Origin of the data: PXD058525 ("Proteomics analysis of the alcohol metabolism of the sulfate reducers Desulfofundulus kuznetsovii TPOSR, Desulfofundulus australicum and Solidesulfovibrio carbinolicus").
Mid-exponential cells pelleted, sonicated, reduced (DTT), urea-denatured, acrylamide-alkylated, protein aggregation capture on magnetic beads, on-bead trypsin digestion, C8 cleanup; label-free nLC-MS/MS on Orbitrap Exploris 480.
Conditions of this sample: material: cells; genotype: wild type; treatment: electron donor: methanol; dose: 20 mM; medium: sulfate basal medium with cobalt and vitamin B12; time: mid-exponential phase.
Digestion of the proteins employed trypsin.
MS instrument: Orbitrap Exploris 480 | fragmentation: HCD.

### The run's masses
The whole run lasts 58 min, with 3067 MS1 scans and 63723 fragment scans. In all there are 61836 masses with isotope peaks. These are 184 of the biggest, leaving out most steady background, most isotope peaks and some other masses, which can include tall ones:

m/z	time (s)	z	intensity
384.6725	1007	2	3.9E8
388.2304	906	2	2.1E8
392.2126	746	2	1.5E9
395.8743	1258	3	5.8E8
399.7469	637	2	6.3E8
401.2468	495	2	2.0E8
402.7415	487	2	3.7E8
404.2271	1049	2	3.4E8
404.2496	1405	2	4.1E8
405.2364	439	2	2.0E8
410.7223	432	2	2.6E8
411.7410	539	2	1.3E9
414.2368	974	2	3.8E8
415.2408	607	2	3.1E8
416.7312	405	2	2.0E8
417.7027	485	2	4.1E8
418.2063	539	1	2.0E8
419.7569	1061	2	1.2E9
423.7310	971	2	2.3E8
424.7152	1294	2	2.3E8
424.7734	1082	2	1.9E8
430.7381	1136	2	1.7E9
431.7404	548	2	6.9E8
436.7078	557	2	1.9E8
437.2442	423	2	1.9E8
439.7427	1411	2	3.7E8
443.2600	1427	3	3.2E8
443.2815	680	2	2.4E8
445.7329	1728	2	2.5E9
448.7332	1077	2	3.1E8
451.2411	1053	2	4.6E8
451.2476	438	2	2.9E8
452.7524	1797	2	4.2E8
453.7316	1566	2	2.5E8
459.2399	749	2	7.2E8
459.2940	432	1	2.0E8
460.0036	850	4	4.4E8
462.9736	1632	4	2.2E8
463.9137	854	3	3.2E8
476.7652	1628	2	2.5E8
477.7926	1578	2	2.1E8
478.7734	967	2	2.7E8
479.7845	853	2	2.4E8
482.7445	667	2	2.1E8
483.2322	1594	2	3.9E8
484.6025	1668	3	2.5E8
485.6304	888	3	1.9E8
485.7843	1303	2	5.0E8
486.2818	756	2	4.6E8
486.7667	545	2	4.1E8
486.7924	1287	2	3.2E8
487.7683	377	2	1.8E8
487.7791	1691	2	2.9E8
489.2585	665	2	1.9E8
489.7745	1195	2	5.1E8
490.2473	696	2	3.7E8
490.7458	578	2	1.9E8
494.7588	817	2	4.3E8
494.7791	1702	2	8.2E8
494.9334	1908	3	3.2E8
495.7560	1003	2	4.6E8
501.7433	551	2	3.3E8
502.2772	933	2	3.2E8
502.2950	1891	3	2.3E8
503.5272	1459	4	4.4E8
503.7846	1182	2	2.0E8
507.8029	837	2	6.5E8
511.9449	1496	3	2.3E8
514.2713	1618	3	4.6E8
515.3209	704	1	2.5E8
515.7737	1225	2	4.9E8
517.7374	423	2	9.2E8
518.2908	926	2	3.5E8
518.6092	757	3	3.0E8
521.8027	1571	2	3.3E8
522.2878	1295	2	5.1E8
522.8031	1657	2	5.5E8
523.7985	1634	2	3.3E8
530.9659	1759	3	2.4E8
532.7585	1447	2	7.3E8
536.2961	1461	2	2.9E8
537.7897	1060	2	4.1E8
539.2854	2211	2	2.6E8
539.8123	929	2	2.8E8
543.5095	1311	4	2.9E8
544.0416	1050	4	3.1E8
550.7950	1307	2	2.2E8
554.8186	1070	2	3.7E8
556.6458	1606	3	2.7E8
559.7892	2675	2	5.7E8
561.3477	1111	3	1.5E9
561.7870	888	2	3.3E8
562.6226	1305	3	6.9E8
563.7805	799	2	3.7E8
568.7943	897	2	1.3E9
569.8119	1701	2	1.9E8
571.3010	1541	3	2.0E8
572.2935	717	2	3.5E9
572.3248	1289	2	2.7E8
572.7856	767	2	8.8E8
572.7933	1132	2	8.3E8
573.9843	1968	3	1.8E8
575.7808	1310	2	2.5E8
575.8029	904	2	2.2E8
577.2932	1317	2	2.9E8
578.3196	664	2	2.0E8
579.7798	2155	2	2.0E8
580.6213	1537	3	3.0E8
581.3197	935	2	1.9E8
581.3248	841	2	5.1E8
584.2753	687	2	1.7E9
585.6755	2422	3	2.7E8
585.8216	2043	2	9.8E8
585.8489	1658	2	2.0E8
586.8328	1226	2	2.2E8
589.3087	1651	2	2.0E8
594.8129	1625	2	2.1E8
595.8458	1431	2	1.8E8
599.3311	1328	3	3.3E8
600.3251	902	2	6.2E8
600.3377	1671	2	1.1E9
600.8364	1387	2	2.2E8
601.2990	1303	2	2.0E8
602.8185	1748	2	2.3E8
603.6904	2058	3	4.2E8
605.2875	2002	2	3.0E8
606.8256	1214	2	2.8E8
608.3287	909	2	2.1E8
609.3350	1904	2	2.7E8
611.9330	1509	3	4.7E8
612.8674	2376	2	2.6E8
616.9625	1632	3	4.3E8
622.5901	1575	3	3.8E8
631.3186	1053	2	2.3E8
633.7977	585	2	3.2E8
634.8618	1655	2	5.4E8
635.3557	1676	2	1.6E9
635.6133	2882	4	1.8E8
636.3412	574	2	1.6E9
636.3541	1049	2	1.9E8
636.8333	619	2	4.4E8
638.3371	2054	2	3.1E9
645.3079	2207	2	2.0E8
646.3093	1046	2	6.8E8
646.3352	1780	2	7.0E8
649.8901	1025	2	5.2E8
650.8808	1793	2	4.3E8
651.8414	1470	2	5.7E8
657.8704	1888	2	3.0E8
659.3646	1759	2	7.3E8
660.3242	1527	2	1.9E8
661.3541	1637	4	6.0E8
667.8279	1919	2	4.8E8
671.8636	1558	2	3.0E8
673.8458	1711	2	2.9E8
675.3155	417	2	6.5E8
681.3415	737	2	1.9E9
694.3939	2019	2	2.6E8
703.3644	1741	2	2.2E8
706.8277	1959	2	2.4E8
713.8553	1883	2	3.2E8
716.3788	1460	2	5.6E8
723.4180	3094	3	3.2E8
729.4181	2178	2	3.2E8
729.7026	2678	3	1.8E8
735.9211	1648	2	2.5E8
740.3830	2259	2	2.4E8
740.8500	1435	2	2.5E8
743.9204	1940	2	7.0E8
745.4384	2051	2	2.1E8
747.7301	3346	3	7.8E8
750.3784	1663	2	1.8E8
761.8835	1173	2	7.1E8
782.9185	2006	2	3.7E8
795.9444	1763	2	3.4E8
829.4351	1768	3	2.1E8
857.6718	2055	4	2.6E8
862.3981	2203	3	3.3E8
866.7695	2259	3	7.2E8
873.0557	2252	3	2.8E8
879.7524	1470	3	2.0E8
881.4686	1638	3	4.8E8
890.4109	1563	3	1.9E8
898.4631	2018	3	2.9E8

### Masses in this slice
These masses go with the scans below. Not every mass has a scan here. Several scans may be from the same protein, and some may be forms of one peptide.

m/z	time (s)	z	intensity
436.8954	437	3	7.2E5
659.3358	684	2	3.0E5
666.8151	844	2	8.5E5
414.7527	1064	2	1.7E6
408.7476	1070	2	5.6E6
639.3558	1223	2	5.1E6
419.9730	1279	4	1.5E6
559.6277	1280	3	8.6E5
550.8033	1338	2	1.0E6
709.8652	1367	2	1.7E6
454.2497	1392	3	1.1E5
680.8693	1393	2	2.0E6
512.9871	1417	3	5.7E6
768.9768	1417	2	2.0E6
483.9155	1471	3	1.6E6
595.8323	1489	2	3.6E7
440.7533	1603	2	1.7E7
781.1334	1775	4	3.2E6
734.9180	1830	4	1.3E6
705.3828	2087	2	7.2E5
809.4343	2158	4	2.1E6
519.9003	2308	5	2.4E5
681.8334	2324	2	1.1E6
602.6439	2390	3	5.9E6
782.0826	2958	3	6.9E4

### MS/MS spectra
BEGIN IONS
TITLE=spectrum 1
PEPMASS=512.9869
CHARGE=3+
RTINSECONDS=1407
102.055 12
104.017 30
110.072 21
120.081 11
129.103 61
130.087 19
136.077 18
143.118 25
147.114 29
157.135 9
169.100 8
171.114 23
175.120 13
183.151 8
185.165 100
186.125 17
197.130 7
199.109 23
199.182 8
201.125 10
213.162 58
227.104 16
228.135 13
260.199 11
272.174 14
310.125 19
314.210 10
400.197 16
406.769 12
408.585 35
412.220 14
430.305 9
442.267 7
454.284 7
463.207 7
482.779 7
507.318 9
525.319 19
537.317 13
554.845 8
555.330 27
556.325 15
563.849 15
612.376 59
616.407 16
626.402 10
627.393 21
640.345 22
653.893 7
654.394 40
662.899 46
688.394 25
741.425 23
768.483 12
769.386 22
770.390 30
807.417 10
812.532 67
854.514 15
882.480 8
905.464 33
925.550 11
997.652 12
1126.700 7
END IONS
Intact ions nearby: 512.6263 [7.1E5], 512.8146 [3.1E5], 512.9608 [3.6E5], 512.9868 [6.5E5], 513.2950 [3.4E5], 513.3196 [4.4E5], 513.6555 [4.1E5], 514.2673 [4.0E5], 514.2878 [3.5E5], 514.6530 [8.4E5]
Top candidate: LVTPEGKPVSVVALK, 99%
Interpreted peaks: a2 at 185.17; y8 at 812.53; y1-H2O at 129.10; y12^2 at 612.38; b2 at 213.16; y13^2 at 662.90; y13-NH3^2 at 654.39; y12^3 at 408.59; y1 at 147.11; y11-NH3^2 at 555.33; internal VA-CO at 143.12; internal TP at 199.11; internal VA at 171.11; y1-NH3 at 130.09; internal GK at 186.13; internal PE at 227.10; y6 at 616.41; y11^2 at 563.85; internal PEGK at 412.22; E immonium at 102.06; y10 at 997.65; y8^2 at 406.77; y2 at 260.20; b3 at 314.21; internal VT at 201.13; y4 at 430.31; prec-NH3^3 at 507.32; y11-H2O^2 at 554.85; y13^3 at 442.27; y11 at 1126.70; internal PV at 197.13; y13-H2O^2 at 653.89

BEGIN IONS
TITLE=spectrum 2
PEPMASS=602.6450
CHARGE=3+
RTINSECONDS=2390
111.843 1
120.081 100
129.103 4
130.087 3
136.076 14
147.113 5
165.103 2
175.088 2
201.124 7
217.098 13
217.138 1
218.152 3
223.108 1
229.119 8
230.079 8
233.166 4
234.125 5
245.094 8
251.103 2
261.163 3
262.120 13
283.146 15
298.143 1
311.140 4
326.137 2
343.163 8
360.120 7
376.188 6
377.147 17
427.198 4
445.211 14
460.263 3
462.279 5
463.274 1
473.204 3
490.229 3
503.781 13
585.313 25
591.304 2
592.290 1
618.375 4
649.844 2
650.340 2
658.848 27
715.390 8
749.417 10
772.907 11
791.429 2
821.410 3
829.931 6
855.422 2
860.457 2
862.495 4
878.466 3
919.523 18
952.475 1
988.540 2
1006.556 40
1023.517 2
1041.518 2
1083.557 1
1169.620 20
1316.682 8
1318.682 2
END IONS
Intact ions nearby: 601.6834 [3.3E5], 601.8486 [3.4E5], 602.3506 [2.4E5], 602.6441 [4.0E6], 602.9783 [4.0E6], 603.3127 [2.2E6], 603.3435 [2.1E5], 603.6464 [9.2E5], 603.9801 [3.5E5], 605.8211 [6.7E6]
Top candidate: FNDLFYSGLMRPFAK, 99%
Interpreted peaks: F immonium at 120.08; y9 at 1006.56; y11^2 at 658.85; y10^2 at 585.31; y10 at 1169.62; y8 at 919.52; b3 at 377.15; internal FY-CO at 283.15; Y immonium at 136.08; y9^2 at 503.78; b2 at 262.12; y13^2 at 772.91; y6 at 749.42; internal NDL at 343.16; b2-NH3 at 245.09; internal DL at 229.12; y12^2 at 715.39; internal ND at 230.08; y11 at 1316.68; b3-NH3 at 360.12; y2-NH3 at 201.12; internal DLF at 376.19; y14^2 at 829.93; y1 at 147.11; a2 at 234.13; y5 at 618.38; internal LF-CO at 233.17; y7 at 862.50; y1-H2O at 129.10; internal FY at 311.14; y2 at 218.15; internal LF at 261.16; y1-NH3 at 130.09; y8^2 at 460.26; b4-NH3 at 473.20; b4 at 490.23; y9-H2O at 988.54; y11-NH3^2 at 650.34; y11-H2O^2 at 649.84; internal YS at 251.10; internal YS-CO at 223.11

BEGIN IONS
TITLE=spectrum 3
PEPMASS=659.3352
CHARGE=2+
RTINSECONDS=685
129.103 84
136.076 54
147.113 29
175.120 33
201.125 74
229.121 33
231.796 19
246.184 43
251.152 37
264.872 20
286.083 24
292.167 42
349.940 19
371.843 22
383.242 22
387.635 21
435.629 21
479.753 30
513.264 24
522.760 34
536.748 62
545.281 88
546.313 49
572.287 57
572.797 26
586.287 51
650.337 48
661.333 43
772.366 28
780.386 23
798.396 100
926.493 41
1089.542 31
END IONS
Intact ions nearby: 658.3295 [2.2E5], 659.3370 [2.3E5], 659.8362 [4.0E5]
Top candidate: DIYKHDYHVK, 99%
Interpreted peaks: y6 at 798.40; y8^2 at 545.28; y1-H2O at 129.10; a2 at 201.13; b8^2 at 536.75; Y immonium at 136.08; b9^2 at 586.29; y4 at 546.31; prec-H2O^2 at 650.34; y2 at 246.18; y5 at 661.33; internal YK at 292.17; y7 at 926.49; b2 at 229.12; y8 at 1089.54; y1 at 147.11; b6 at 772.37; y6-H2O at 780.39; y3 at 383.24

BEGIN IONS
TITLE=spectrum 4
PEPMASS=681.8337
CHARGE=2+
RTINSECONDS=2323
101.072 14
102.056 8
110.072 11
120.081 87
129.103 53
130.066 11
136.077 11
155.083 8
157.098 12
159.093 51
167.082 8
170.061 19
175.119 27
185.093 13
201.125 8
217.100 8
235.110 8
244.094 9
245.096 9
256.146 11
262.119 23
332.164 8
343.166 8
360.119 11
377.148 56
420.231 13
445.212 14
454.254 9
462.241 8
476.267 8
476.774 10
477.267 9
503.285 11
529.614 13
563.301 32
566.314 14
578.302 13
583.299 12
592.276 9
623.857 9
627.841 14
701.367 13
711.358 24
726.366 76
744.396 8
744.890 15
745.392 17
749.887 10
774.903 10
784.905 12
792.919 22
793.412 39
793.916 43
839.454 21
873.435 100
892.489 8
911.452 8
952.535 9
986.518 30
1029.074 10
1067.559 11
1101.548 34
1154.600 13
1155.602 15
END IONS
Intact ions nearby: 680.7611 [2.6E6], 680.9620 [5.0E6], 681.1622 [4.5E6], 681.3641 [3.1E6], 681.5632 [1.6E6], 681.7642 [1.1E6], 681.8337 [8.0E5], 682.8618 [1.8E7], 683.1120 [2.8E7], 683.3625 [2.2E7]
Relative to scan 2, the neutral mass is about 443.26 Da lighter. Shared peaks include that scan's b2 and b3. Moved by the same mass: that scan's y5 to 175.12 (y1 here), y8 to 476.27 (y4 here), y9 to 563.30 (y5 here), y10 to 726.37 (y6 here), y11 to 873.44 (y7 here).
Top candidate: FNDLFYSGLMR, 99%
Interpreted peaks: y7 at 873.44; F immonium at 120.08; y6 at 726.37; b3 at 377.15; y9 at 1101.55; y5 at 563.30; y8 at 986.52; y1 at 175.12; b2 at 262.12; b3-NH3 at 360.12; Y immonium at 136.08; b2-NH3 at 245.10; y4 at 476.27; internal NDL at 343.17

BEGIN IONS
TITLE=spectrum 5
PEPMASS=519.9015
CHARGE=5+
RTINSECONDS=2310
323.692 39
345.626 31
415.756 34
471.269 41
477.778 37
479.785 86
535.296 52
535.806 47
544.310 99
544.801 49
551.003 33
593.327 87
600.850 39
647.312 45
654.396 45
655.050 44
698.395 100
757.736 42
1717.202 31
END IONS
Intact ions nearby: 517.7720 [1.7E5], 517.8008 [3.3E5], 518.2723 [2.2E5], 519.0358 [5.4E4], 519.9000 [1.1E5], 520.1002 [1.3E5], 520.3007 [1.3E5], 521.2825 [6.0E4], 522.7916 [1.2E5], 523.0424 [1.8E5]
Top candidate: ADHPLTPSRPLPLLEQALAPFRR, 90%
Interpreted peaks: b13^2 at 698.40; y9^2 at 544.31; b11^2 at 593.33; y8^2 at 479.79; y9-H2O^2 at 535.30; y17^3 at 654.40; y8-NH3^2 at 471.27; y10^2 at 600.85; y5^2 at 323.69; y7^2 at 415.76

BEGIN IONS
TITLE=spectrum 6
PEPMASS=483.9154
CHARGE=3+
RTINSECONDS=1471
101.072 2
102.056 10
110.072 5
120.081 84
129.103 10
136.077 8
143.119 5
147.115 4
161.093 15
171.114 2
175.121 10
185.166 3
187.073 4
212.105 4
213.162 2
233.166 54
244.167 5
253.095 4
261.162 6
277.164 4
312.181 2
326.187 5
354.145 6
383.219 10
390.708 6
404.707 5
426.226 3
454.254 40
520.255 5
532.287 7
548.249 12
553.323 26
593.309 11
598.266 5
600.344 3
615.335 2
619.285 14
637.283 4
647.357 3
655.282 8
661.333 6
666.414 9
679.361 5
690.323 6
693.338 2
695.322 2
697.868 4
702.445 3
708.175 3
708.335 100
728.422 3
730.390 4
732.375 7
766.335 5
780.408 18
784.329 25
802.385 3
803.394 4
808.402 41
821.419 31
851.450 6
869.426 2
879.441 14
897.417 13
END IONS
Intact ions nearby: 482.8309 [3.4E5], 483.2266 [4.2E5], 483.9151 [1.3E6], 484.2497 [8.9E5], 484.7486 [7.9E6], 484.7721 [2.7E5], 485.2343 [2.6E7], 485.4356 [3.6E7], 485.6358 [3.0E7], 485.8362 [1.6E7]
Top candidate: HDTPFGELVAAHR, 99%
Interpreted peaks: F immonium at 120.08; y4 at 454.25; y5 at 553.32; b7 at 784.33; b8 at 897.42; y1 at 175.12; E immonium at 102.06; y3 at 383.22; y6 at 666.41; b6 at 655.28; b3 at 354.15; b7-H2O at 766.34; b5 at 598.27; H immonium at 110.07; b6-H2O at 637.28; b2 at 253.10; y5^2 at 277.16; y2 at 312.18; a8 at 869.43
Probable second peptide in the scan: FIDRFEAA (2+, m/z 484.75): y2 at 161.09; b2 at 261.16; y5 at 593.31; b5 at 679.36; y6 at 708.34; b6 at 808.40; y7 at 821.42; b7 at 879.44

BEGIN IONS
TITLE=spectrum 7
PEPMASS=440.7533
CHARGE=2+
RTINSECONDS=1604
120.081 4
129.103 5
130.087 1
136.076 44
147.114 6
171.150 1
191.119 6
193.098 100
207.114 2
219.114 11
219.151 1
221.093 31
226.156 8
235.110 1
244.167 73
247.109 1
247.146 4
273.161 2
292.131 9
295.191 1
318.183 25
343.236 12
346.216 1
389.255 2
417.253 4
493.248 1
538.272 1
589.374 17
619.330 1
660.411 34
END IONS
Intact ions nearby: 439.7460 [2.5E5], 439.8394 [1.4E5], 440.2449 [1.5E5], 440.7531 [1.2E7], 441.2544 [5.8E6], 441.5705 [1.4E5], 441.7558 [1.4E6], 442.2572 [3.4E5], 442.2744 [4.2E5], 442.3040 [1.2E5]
Top candidate: GYAFVVPK, 99%
Interpreted peaks: a2 at 193.10; y2 at 244.17; Y immonium at 136.08; y6 at 660.41; b2 at 221.09; internal AFV at 318.18; y5 at 589.37; y3 at 343.24; internal AF at 219.11; b3 at 292.13; y2-H2O at 226.16; internal AF-CO at 191.12; y1 at 147.11; y1-H2O at 129.10; internal AFVV at 417.25; F immonium at 120.08; internal FV at 247.15; internal YA-CO at 207.11; internal YA at 235.11; internal FV-CO at 219.15; y1-NH3 at 130.09; b6-H2O at 619.33; b5 at 538.27; internal FVV at 346.22; y5^2 at 295.19

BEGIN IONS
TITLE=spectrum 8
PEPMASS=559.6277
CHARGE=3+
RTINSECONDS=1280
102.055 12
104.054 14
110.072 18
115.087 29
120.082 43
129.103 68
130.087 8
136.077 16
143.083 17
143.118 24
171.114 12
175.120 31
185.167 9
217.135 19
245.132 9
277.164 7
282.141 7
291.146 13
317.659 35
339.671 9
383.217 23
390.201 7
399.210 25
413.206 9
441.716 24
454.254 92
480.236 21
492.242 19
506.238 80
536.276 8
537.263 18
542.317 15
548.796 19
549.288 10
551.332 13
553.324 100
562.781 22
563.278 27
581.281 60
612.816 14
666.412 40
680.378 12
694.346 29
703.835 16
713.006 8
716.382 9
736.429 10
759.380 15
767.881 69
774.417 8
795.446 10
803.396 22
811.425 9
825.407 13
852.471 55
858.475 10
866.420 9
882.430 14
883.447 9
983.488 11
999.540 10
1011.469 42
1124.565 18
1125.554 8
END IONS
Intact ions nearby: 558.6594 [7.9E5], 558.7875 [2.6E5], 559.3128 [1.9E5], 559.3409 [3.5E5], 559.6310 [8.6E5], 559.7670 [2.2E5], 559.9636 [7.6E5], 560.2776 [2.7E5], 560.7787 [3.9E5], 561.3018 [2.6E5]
Compared with scan 6, the neutral mass is about 227.14 Da heavier. Shared peaks include that scan's y1, y3, y4, y5, y5^2 and y6. Shifted by that mass: that scan's b2 to 480.24 (b4 here), b3 to 581.28 (b5 here), b5 to 825.41 (b7 here), b6 to 882.43 (b8 here), b7 to 1011.47 (b9 here).
Top candidate: ARHDTPFGELVAAHR, 99%
Interpreted peaks: y5 at 553.32; y4 at 454.25; b9^2 at 506.24; b5 at 581.28; y8 at 852.47; F immonium at 120.08; b9 at 1011.47; y6 at 666.41; y1 at 175.12; internal AA-CO at 115.09; b5-H2O at 563.28; internal VA-CO at 143.12; b8^2 at 441.72; y3 at 383.22; b10^2 at 562.78; b4 at 480.24; internal PF-CO at 217.14; y10^2 at 548.80; H immonium at 110.07; b10 at 1124.57; internal AA at 143.08; b8 at 882.43; b7 at 825.41; b5^2 at 291.15; E immonium at 102.06; internal VA at 171.11; y9 at 999.54; y7 at 795.45; b7^2 at 413.21; b6^2 at 339.67; internal PF at 245.13; y5^2 at 277.16; b5-H2O^2 at 282.14

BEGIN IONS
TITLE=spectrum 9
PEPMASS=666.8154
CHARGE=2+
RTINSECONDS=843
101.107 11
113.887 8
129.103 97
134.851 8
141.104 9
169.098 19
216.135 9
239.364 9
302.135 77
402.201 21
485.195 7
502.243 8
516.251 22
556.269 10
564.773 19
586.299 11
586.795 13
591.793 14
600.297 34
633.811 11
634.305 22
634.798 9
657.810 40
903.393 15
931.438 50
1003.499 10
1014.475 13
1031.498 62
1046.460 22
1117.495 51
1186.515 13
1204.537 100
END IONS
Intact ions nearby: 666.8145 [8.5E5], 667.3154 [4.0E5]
Top candidate: KSADGTRWEPAD, 99%
Interpreted peaks: y11 at 1204.54; y3 at 302.14; b9 at 1031.50; y10 at 1117.50; y8 at 931.44; prec-H2O^2 at 657.81; b11^2 at 600.30; y9 at 1046.46; b9^2 at 516.25; b4 at 402.20; b10^2 at 564.77; internal PA at 169.10; b9-NH3 at 1014.48; y11-H2O at 1186.52; a1 at 101.11; b10-NH3^2 at 556.27; a9 at 1003.50; b2 at 216.14; internal PA-CO at 141.10

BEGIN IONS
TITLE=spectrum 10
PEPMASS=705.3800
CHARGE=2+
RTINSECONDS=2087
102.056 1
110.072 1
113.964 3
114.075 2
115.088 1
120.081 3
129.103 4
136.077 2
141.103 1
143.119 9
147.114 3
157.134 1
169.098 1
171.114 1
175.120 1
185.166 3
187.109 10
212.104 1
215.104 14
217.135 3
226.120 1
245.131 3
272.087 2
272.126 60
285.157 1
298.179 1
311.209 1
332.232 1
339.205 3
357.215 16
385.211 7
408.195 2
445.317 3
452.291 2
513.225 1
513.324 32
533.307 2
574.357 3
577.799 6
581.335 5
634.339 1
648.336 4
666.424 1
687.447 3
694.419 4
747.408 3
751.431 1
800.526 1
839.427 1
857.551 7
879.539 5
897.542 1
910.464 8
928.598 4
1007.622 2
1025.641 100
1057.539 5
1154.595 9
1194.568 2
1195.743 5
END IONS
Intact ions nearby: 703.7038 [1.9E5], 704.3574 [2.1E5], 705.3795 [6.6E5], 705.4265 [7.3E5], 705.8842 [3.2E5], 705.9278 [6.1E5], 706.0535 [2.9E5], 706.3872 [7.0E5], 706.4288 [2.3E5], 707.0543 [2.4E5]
Top candidate: AALPFYVDSSLAR, 90%
Interpreted peaks: y10 at 1154.60; y8 at 910.46; y10^2 at 577.80; y9 at 1057.54; y6 at 648.34; y7 at 747.41; F immonium at 120.08; Y immonium at 136.08; y5 at 533.31; y1 at 175.12; y11^2 at 634.34; a2 at 115.09

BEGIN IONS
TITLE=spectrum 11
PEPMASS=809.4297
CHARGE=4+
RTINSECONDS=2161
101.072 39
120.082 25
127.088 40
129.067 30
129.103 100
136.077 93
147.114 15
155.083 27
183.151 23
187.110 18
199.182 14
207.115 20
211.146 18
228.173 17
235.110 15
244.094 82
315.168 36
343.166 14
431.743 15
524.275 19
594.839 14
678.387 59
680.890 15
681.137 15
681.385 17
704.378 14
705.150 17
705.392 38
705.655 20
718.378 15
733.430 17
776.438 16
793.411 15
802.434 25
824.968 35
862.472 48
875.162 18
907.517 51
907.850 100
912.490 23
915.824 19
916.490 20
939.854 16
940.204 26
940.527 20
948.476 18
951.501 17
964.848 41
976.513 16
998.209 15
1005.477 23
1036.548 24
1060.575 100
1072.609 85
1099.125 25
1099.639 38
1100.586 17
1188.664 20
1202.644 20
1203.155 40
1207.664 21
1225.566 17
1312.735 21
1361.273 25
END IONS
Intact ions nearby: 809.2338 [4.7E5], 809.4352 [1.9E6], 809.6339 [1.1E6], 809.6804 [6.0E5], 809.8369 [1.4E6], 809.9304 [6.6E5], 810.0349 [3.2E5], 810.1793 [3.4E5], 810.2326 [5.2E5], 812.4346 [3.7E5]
Top candidate: GADVFNNLPNKLESYDAVVKPAVDPYTAVK, 90%
Interpreted peaks: y1-H2O at 129.10; y10 at 1060.58; Y immonium at 136.08; b3 at 244.09; y6 at 678.39; y26^3 at 964.85; y22^2 M+1 at 1203.16; a2 at 101.07; a4 at 315.17; b2 at 129.07; F immonium at 120.08; y11 at 1188.66; y22^2 at 1202.64; y25^3 at 915.82; y2-H2O at 228.17; y18^2 at 976.51; y1 at 147.11; y7 at 793.41; b4 at 343.17; y11^2 at 594.84

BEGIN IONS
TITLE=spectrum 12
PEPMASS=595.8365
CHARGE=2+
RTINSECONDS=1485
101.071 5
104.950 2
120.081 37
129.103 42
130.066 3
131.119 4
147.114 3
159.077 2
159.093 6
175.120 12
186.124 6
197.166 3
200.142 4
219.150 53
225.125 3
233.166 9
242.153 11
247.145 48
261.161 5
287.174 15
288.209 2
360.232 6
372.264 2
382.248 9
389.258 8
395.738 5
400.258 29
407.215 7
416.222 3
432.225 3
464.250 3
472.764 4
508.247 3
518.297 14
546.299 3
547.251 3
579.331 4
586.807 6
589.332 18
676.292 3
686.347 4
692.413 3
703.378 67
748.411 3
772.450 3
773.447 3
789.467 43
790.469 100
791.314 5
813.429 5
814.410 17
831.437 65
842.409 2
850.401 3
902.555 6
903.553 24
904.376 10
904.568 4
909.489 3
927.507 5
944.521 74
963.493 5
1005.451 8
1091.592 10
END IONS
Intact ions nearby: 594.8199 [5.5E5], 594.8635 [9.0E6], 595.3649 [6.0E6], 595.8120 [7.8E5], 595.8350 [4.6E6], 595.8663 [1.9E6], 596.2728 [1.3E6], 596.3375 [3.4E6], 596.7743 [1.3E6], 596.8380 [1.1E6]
Top candidate: VFLQNAETIR, 99%
Interpreted peaks: y8 at 944.52; y6 at 703.38; y7 at 831.44; a2 at 219.15; b2 at 247.15; F immonium at 120.08; y5 at 589.33; y7-NH3 at 814.41; y4 at 518.30; y1 at 175.12; internal LQ at 242.15; y9 at 1091.59; internal FL-CO at 233.17; y7-H2O^2 at 407.22; b3 at 360.23; internal FL at 261.16; y7-H2O at 813.43; Q immonium at 101.07; y6-NH3 at 686.35; y8^2 at 472.76; y7^2 at 416.22; y8-NH3^2 at 464.25; y9^2 at 546.30
Probable second peptide in the scan: TGKLPIGTFVR (2+, m/z 594.86): b2 at 159.08; b3 at 287.17; b4 at 400.26; y5 at 579.33; y6 at 692.41; y7 at 789.47; y8 at 902.56

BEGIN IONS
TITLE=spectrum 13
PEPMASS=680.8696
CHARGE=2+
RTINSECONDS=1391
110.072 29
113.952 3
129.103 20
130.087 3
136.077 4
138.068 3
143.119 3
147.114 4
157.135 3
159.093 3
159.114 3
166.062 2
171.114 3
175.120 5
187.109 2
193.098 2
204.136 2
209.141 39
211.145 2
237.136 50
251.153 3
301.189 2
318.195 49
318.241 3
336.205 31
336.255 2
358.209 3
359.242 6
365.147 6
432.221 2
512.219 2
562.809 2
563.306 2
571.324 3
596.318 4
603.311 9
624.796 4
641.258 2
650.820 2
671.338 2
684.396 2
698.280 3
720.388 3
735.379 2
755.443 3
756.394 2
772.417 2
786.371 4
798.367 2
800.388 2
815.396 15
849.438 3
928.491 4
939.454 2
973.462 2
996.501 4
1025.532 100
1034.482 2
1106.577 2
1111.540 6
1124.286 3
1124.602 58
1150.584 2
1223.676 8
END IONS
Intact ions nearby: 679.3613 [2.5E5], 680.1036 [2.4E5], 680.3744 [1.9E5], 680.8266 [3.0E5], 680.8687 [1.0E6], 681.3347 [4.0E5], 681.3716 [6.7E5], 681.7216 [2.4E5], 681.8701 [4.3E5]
Top candidate: HVVPIPDEDALR, 99%
Interpreted peaks: y9 at 1025.53; y10 at 1124.60; b2 at 237.14; b3-H2O at 318.20; a2 at 209.14; b3 at 336.21; H immonium at 110.07; y7 at 815.40; y5 at 603.31; y11 at 1223.68; y3 at 359.24; y1 at 175.12; y8 at 928.49; y7-NH3 at 798.37; internal PI at 211.15; y10^2 M+1 at 563.31; y10-H2O at 1106.58; y10^2 at 562.81

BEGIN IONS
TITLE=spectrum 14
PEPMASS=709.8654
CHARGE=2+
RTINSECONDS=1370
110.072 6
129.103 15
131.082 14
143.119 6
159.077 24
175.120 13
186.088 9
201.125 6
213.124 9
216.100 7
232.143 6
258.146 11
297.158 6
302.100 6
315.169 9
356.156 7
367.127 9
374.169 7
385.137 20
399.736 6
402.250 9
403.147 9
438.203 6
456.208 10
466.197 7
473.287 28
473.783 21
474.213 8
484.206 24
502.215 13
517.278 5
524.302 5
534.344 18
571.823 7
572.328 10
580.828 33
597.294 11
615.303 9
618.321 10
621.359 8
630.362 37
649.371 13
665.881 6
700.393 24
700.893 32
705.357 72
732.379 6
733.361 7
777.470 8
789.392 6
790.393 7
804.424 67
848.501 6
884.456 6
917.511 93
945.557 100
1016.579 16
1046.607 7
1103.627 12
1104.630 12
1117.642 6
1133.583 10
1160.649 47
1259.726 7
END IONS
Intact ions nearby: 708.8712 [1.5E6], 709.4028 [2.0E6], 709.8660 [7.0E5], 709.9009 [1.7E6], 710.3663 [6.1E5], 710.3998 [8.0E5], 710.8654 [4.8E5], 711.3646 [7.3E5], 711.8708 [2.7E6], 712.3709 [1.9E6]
Top candidate: EGDTVLVSTDVAGR, 99%
Interpreted peaks: y9 at 917.51; y7 at 705.36; y8 at 804.42; a2 at 159.08; b5-H2O at 484.21; b4-H2O at 385.14; y10 at 1016.58; y1 at 175.12; b5 at 502.22; b6-H2O at 597.29; y6 at 618.32; y4 at 402.25; b4 at 403.15; b6 at 615.30; b3 at 302.10; y2 at 232.14; y11 at 1117.64; y5 at 517.28
Probable second peptide in the scan: SAVGGTPAKDLVFR (2+, m/z 709.40): b3 at 258.15; b4 at 315.17; y4 at 534.34; y5 at 649.37; y6 at 777.47; y7 at 848.50; b10 at 884.46; y8 at 945.56; y9 at 1046.61; y10 at 1103.63; y11 at 1160.65; y12 at 1259.73

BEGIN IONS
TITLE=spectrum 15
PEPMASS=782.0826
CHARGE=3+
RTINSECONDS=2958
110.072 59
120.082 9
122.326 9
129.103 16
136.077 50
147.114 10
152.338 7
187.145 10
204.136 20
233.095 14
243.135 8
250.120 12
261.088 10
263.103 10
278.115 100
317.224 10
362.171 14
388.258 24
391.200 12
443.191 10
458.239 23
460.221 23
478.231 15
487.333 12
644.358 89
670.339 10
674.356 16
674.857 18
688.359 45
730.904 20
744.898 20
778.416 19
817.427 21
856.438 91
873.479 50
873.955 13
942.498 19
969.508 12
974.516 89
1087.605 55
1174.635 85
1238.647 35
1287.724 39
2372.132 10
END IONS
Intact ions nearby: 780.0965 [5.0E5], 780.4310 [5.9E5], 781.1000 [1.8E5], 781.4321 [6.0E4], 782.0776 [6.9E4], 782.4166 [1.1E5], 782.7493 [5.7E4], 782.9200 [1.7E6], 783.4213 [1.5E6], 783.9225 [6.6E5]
Top candidate: FDVVHLGEVLEHLPDPAGMLR, 99%
Interpreted peaks: y8 at 856.44; y6 at 644.36; H immonium at 110.07; b12^2 at 688.36; b11 at 1238.65; y15^2 at 817.43; b13^2 at 744.90; y17^2 at 942.50; y12^2 at 674.86; b3 at 362.17; y16^2 at 873.96; y9 at 969.51; b2 at 263.10; F immonium at 120.08
Probable second peptide in the scan: YNLSLTGDDVVALGK (2+, m/z 782.92): y1 at 147.11; y2 at 204.14; b2 at 278.12; y4 at 388.26; b3 at 391.20; b4 at 478.23; y10 at 974.52; y11 at 1087.61; y12 at 1174.64; y13 at 1287.72

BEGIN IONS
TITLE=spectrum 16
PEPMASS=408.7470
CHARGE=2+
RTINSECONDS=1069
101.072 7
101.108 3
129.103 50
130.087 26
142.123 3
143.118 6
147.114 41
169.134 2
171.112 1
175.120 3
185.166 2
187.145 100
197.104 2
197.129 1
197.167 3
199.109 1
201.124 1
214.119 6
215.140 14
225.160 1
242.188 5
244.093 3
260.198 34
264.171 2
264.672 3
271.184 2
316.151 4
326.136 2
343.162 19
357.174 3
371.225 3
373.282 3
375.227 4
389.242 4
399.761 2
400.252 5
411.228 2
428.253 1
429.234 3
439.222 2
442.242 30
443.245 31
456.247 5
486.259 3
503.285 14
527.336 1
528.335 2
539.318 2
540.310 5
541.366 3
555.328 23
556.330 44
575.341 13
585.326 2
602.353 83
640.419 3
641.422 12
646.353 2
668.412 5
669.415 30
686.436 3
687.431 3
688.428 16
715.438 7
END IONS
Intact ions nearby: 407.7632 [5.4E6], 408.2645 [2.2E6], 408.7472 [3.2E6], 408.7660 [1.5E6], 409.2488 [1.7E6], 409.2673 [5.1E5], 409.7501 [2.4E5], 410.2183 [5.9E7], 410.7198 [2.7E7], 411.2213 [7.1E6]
Top candidate: TIVNELK, 98%
Interpreted peaks: a2 at 187.15; y5 at 602.35; y1-H2O at 129.10; y1 at 147.11; y2 at 260.20; y1-NH3 at 130.09; internal VNE at 343.16; b2 at 215.14; y4 at 503.29; y6 at 715.44; internal VN at 214.12; y2-H2O at 242.19; internal IVNE at 456.25; y3 at 389.24; internal NE at 244.09; K immonium at 101.11; y4-NH3 at 486.26; y5-NH3 at 585.33; b4-NH3 at 411.23; b2-H2O at 197.13; b4 at 428.25
Probable second peptide in the scan: GRLDILK (2+, m/z 407.76): y3 at 373.28; b4 at 442.24; b5 at 555.33; b6 at 668.41

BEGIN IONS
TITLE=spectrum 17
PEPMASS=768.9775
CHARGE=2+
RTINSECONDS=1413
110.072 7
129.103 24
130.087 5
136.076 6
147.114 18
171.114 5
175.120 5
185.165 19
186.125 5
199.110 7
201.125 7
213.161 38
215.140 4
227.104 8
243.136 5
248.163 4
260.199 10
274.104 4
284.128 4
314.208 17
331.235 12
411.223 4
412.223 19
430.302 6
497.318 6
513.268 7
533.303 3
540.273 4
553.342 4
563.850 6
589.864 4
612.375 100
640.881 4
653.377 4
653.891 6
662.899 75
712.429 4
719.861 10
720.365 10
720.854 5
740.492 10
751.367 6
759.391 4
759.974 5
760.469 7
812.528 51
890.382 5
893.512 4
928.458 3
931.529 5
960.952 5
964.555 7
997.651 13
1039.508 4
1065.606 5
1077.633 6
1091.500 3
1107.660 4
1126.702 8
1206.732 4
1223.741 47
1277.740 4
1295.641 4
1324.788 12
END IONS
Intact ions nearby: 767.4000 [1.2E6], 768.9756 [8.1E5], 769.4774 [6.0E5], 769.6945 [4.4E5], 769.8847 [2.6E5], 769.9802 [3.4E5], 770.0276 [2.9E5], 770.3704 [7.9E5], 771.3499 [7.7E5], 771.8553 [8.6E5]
The same neutral mass as scan 1, in a different charge state and at about the same time. Recurring here: scan 1's y2, y4, y8, y10, y11, y11^2, y12^2 and y13^2.
Top candidate: LVTPEGKPVSVVALK, 99%
Interpreted peaks: y12^2 at 612.38; y13^2 at 662.90; y8 at 812.53; y12 at 1223.74; b2 at 213.16; y1-H2O at 129.10; internal PEGK at 412.22; a2 at 185.17; y1 at 147.11; b3 at 314.21; y10 at 997.65; y3 at 331.24; y13 at 1324.79; y2 at 260.20; y11 at 1126.70; internal PE at 227.10; prec-NH3^2 at 760.47; internal VT at 201.13; internal TP at 199.11; y4 at 430.30; y13-H2O^2 at 653.89; y11^2 at 563.85; internal GK at 186.13; prec-H2O^2 at 759.97; y1-NH3 at 130.09; internal VA at 171.11; b13 at 1277.74; b12 at 1206.73; y14^2 at 712.43; b11 at 1107.66; internal PEG at 284.13; internal PVSVVA at 553.34

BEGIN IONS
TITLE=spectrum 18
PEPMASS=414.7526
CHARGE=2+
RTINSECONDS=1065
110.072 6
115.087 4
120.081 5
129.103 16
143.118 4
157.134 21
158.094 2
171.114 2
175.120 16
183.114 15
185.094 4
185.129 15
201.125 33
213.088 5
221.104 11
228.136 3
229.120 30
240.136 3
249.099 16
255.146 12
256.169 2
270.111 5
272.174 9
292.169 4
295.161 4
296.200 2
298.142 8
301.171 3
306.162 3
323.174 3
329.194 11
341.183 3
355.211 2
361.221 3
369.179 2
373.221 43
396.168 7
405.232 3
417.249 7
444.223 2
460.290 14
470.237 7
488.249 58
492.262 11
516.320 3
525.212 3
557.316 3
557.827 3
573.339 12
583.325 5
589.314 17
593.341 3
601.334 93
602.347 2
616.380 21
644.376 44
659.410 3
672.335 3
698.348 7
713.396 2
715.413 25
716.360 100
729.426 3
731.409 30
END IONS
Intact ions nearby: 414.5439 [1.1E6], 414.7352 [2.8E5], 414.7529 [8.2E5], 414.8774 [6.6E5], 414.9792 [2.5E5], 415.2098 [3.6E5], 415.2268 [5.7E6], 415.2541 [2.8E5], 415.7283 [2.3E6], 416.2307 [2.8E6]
Top candidate: LAAGVLER, 95%
Interpreted peaks: y6 at 644.38; y7 at 715.41; a2 at 157.13; y1 at 175.12; b2 at 185.13; y5 at 573.34; y3 at 417.25; y4 at 516.32; y1-NH3 at 158.09; b3 at 256.17

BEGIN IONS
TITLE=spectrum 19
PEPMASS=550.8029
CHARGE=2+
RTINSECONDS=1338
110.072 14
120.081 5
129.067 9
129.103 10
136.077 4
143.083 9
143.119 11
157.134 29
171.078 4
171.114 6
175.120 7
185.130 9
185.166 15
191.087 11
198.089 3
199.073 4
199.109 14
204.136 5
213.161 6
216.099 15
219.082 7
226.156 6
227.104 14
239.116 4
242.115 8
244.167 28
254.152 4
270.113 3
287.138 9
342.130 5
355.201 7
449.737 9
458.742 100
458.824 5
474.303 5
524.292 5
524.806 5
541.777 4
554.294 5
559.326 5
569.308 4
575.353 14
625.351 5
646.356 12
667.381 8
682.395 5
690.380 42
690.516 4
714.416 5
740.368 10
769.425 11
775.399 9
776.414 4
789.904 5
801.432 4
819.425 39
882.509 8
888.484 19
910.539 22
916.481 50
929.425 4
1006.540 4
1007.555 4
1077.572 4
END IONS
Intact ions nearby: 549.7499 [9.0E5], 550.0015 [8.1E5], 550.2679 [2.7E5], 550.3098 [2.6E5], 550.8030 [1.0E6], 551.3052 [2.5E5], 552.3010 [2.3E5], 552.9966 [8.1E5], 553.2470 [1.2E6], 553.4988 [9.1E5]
Top candidate: ALPEDTSVLR, 99%
Interpreted peaks: y8^2 at 458.74; y8 at 916.48; y6 at 690.38; y7 at 819.43; a2 at 157.13; internal VL-CO at 185.17; internal PE at 227.10; internal PE-CO at 199.11; y5 at 575.35; b2 at 185.13; y8-H2O^2 at 449.74; y1 at 175.12; internal VL at 213.16; internal PED at 342.13; y4 at 474.30

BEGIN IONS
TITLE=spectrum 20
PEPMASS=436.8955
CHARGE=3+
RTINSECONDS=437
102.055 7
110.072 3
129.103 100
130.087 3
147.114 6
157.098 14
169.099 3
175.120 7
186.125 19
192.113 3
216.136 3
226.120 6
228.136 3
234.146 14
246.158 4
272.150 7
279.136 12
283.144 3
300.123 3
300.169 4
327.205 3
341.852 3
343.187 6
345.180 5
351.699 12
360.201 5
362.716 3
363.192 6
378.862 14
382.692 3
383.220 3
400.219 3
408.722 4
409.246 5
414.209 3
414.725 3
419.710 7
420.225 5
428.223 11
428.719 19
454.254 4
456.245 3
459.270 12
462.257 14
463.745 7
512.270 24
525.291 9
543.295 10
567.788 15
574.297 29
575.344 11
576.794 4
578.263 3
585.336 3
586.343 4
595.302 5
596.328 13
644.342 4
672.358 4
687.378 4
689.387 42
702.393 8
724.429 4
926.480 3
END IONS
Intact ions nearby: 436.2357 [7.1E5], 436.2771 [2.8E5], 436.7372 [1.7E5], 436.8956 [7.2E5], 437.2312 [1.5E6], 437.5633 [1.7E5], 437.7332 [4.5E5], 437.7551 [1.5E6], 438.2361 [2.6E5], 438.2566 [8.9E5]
Top candidate: GVEPSDKAAAHAR, 99%
Interpreted peaks: a2 at 129.10; y10^2 at 512.27; b12^2 at 567.79; b2 at 157.10; y6 at 596.33; y5 at 525.29; y9^2 at 463.75; E immonium at 102.06; y1 at 175.12; y8^2 at 420.23; y7 at 724.43; y2 at 246.16; y4 at 454.25; y11^2 at 576.79; y9 at 926.48; y10^3 at 341.85; y3^2 at 192.11; y3 at 383.22; y7^2 at 362.72; H immonium at 110.07
Probable second peptide in the scan: GKNIVESK (2+, m/z 437.76): y1 at 147.11; b2 at 186.13; y2 at 234.15; b3 at 300.17; y3 at 363.19; y4 at 462.26; y5 at 575.34; y6 at 689.39

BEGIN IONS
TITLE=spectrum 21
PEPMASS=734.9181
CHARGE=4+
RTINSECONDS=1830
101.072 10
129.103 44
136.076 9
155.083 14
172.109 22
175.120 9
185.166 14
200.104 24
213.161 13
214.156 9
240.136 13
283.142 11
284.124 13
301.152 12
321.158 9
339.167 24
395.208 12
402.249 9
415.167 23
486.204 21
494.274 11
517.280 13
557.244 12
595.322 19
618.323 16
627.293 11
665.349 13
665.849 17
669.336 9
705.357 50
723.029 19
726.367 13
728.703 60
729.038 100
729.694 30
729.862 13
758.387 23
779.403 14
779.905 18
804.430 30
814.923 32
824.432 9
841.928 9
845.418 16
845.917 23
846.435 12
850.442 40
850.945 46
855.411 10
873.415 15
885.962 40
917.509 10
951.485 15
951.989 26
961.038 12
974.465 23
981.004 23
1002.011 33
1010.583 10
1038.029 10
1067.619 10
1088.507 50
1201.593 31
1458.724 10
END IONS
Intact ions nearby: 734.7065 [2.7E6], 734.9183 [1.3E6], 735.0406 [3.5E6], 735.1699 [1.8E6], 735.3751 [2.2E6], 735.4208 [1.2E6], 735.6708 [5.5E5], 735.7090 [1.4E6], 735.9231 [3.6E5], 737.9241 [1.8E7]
Compared with scan 14, the neutral mass is about 1517.93 Da heavier. Recurring here: that scan's y1, y4, y5, y6, y7, y8 and y9.
Top candidate: LVTPEGKPVSVVALKEGDTVLVSTDVAGR, 90%
Interpreted peaks: y7 at 705.36; y8 at 804.43; y6 at 618.32; a2 at 185.17; b2 at 213.16; y5 at 517.28; y6-NH3^2 at 301.15; b19^2 at 961.04; b20^2 at 1010.58; y9 at 917.51; y1 at 175.12; y4 at 402.25
Probable second peptide in the scan: QATMAAAVEKINTDYTVYGR (3+, m/z 734.71): b2 at 200.10; y3 at 395.21; y4 at 494.27; y5 at 595.32; y6 at 758.39; b9 at 873.42; y8 at 974.47; y9 at 1088.51; y10 at 1201.59; y12 at 1458.72

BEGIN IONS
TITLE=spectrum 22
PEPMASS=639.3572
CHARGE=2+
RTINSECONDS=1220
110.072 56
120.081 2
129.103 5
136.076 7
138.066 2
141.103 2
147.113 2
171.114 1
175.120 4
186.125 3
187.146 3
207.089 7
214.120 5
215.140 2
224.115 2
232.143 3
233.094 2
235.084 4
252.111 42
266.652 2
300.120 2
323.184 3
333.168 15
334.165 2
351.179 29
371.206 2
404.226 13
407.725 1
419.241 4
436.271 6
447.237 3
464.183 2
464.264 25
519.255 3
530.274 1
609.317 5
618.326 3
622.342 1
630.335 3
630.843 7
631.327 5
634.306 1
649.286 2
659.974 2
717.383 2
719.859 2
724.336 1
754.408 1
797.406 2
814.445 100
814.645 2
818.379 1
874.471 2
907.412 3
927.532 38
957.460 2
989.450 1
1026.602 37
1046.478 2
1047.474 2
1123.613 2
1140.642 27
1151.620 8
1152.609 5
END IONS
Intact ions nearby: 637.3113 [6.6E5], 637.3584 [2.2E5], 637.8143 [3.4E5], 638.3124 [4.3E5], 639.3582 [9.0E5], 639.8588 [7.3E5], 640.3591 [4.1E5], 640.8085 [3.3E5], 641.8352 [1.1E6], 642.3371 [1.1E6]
Top candidate: HNVLPVVDATGR, 99%
Interpreted peaks: y8 at 814.45; H immonium at 110.07; b2 at 252.11; y9 at 927.53; y10 at 1026.60; b3 at 351.18; y11 at 1140.64; b4 at 464.26; b3-H2O at 333.17; y4 at 404.23; prec-NH3^2 at 630.84; a4 at 436.27; internal NV at 214.12; y1 at 175.12; b2-NH3 at 235.08; b4-NH3 at 447.24; y5 at 519.26; a3 at 323.18; y6 at 618.33; y2 at 232.14; internal NV-CO at 186.13; y11-NH3 at 1123.61; a2 at 224.12; y7 at 717.38; y8-NH3 at 797.41; b8 at 874.47; y8^2 at 407.73

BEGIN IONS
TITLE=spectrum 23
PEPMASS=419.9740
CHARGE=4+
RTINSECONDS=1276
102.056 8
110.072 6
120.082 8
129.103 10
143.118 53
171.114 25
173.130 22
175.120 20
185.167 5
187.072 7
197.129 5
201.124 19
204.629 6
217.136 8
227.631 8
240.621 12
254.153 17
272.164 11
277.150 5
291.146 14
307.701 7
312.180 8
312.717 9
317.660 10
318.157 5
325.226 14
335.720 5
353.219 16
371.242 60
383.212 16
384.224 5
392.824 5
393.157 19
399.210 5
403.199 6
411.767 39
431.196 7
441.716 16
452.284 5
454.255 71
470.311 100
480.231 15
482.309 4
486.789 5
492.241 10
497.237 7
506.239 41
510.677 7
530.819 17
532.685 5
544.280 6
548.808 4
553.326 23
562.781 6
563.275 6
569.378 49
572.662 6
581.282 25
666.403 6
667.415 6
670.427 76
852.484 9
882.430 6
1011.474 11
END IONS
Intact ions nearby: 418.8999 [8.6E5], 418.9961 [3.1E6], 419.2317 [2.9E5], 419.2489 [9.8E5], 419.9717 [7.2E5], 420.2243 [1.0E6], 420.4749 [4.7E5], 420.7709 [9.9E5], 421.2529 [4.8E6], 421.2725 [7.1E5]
Same neutral mass as scan 8, in a different charge state and at about the same time. Recurring here: that scan's b10^2, y1, y3, y4, y5, y6, y8 and y10^2.
Top candidate: ARHDTPFGELVAAHR, 99%
Interpreted peaks: y4 at 454.26; b9^2 at 506.24; b5 at 581.28; y5 at 553.33; y1 at 175.12; y3 at 383.21; b8^2 at 441.72; b4 at 480.23; b5^2 at 291.15; b4^2 at 240.62; b9 at 1011.47; y8 at 852.48; E immonium at 102.06; y2 at 312.18; F immonium at 120.08; y4^2 at 227.63; b9-H2O^2 at 497.24; internal PFGE at 431.20; y6 at 666.40; internal PFGEL at 544.28; b8 at 882.43; H immonium at 110.07; b5-H2O at 563.28; b10^2 at 562.78; internal TPFG at 403.20; y10^2 at 548.81
Probable second peptide in the scan: GLTVVPVR (2+, m/z 420.77): b2 at 171.11; b3 at 272.16; y3 at 371.24; y4 at 470.31; y5 at 569.38; y6 at 670.43

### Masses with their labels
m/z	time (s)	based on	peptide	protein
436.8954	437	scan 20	GVEPSDKAAAHAR	Class I SAM-dependent methyltransferase (A0A4P6HRX7)
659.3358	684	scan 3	DIYKHDYHVK	Class I SAM-dependent methyltransferase (A0A4P6HRX7)
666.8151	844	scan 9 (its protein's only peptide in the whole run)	KSADGTRWEPAD	Uncharacterized protein (A0A4P6HRM2) (rests on one peptide)
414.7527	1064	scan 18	LAAGVLER	3-dehydroquinate synthase II family protein (A0A4P6HQJ3)
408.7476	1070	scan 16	TIVNELK	3-dehydroquinate synthase II family protein (A0A4P6HQJ3)
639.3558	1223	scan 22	HNVLPVVDATGR	CBS domain-containing protein (A0A4P6HQ95)
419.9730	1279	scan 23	ARHDTPFGELVAAHR	CBS domain-containing protein (A0A4P6HQ95)
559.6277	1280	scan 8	ARHDTPFGELVAAHR	CBS domain-containing protein (A0A4P6HQ95)
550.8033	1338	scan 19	ALPEDTSVLR	CBS domain-containing protein (A0A4P6HQ95)
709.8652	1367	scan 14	EGDTVLVSTDVAGR	3-dehydroquinate synthase II family protein (A0A4P6HQJ3)
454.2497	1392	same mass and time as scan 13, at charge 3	HVVPIPDEDALR	Class I SAM-dependent methyltransferase (A0A4P6HRX7)
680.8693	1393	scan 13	HVVPIPDEDALR	Class I SAM-dependent methyltransferase (A0A4P6HRX7)
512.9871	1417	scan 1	LVTPEGKPVSVVALK	3-dehydroquinate synthase II family protein (A0A4P6HQJ3)
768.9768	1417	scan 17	LVTPEGKPVSVVALK	3-dehydroquinate synthase II family protein (A0A4P6HQJ3)
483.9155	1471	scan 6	HDTPFGELVAAHR	CBS domain-containing protein (A0A4P6HQ95)
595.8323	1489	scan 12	VFLQNAETIR	3-dehydroquinate synthase II family protein (A0A4P6HQJ3)
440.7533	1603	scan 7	GYAFVVPK	VacJ family lipoprotein (A0A4P6HM92)
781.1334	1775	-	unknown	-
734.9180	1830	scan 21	LVTPEGKPVSVVALKEGDTVLVSTDVAGR	3-dehydroquinate synthase II family protein (A0A4P6HQJ3)
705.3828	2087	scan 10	AALPFYVDSSLAR	CBS domain-containing protein (A0A4P6HQ95)
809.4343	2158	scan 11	GADVFNNLPNKLESYDAVVKPAVDPYTAVK	VacJ family lipoprotein (A0A4P6HM92)
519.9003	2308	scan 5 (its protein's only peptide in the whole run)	ADHPLTPSRPLPLLEQALAPFRR	nhaA (rests on one peptide)
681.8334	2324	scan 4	FNDLFYSGLMR	VacJ family lipoprotein (A0A4P6HM92)
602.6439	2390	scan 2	FNDLFYSGLMRPFAK	VacJ family lipoprotein (A0A4P6HM92)
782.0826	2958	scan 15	FDVVHLGEVLEHLPDPAGMLR	Class I SAM-dependent methyltransferase (A0A4P6HRX7)

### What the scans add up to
- Scans 1, 12, 14, 16, 17, 18 and 21: 6 peptides of 3-dehydroquinate synthase II family protein (C3Y92_17725, A0A4P6HQJ3, Solidesulfovibrio carbinolicus). These scans cover residues 109-116, 133-139 and 273-311 of its 324 residues.
- Scans 2, 4, 7 and 11: 4 peptides of VacJ family lipoprotein (C3Y92_11070, A0A4P6HM92, Solidesulfovibrio carbinolicus). These scans cover residues 118-140 and 270-299 of its 312 residues.
- Scans 3, 13, 15 and 20: 4 peptides of Class I SAM-dependent methyltransferase (C3Y92_20355, A0A4P6HRX7, Solidesulfovibrio carbinolicus). These scans cover residues 37-58, 118-130 and 152-172 of its 312 residues.
- Scans 6, 8, 10, 19, 22 and 23: 5 peptides of CBS domain-containing protein (C3Y92_17195, A0A4P6HQ95, Solidesulfovibrio carbinolicus). These scans cover residues 14-28, 56-78 and 119-130 of its 150 residues.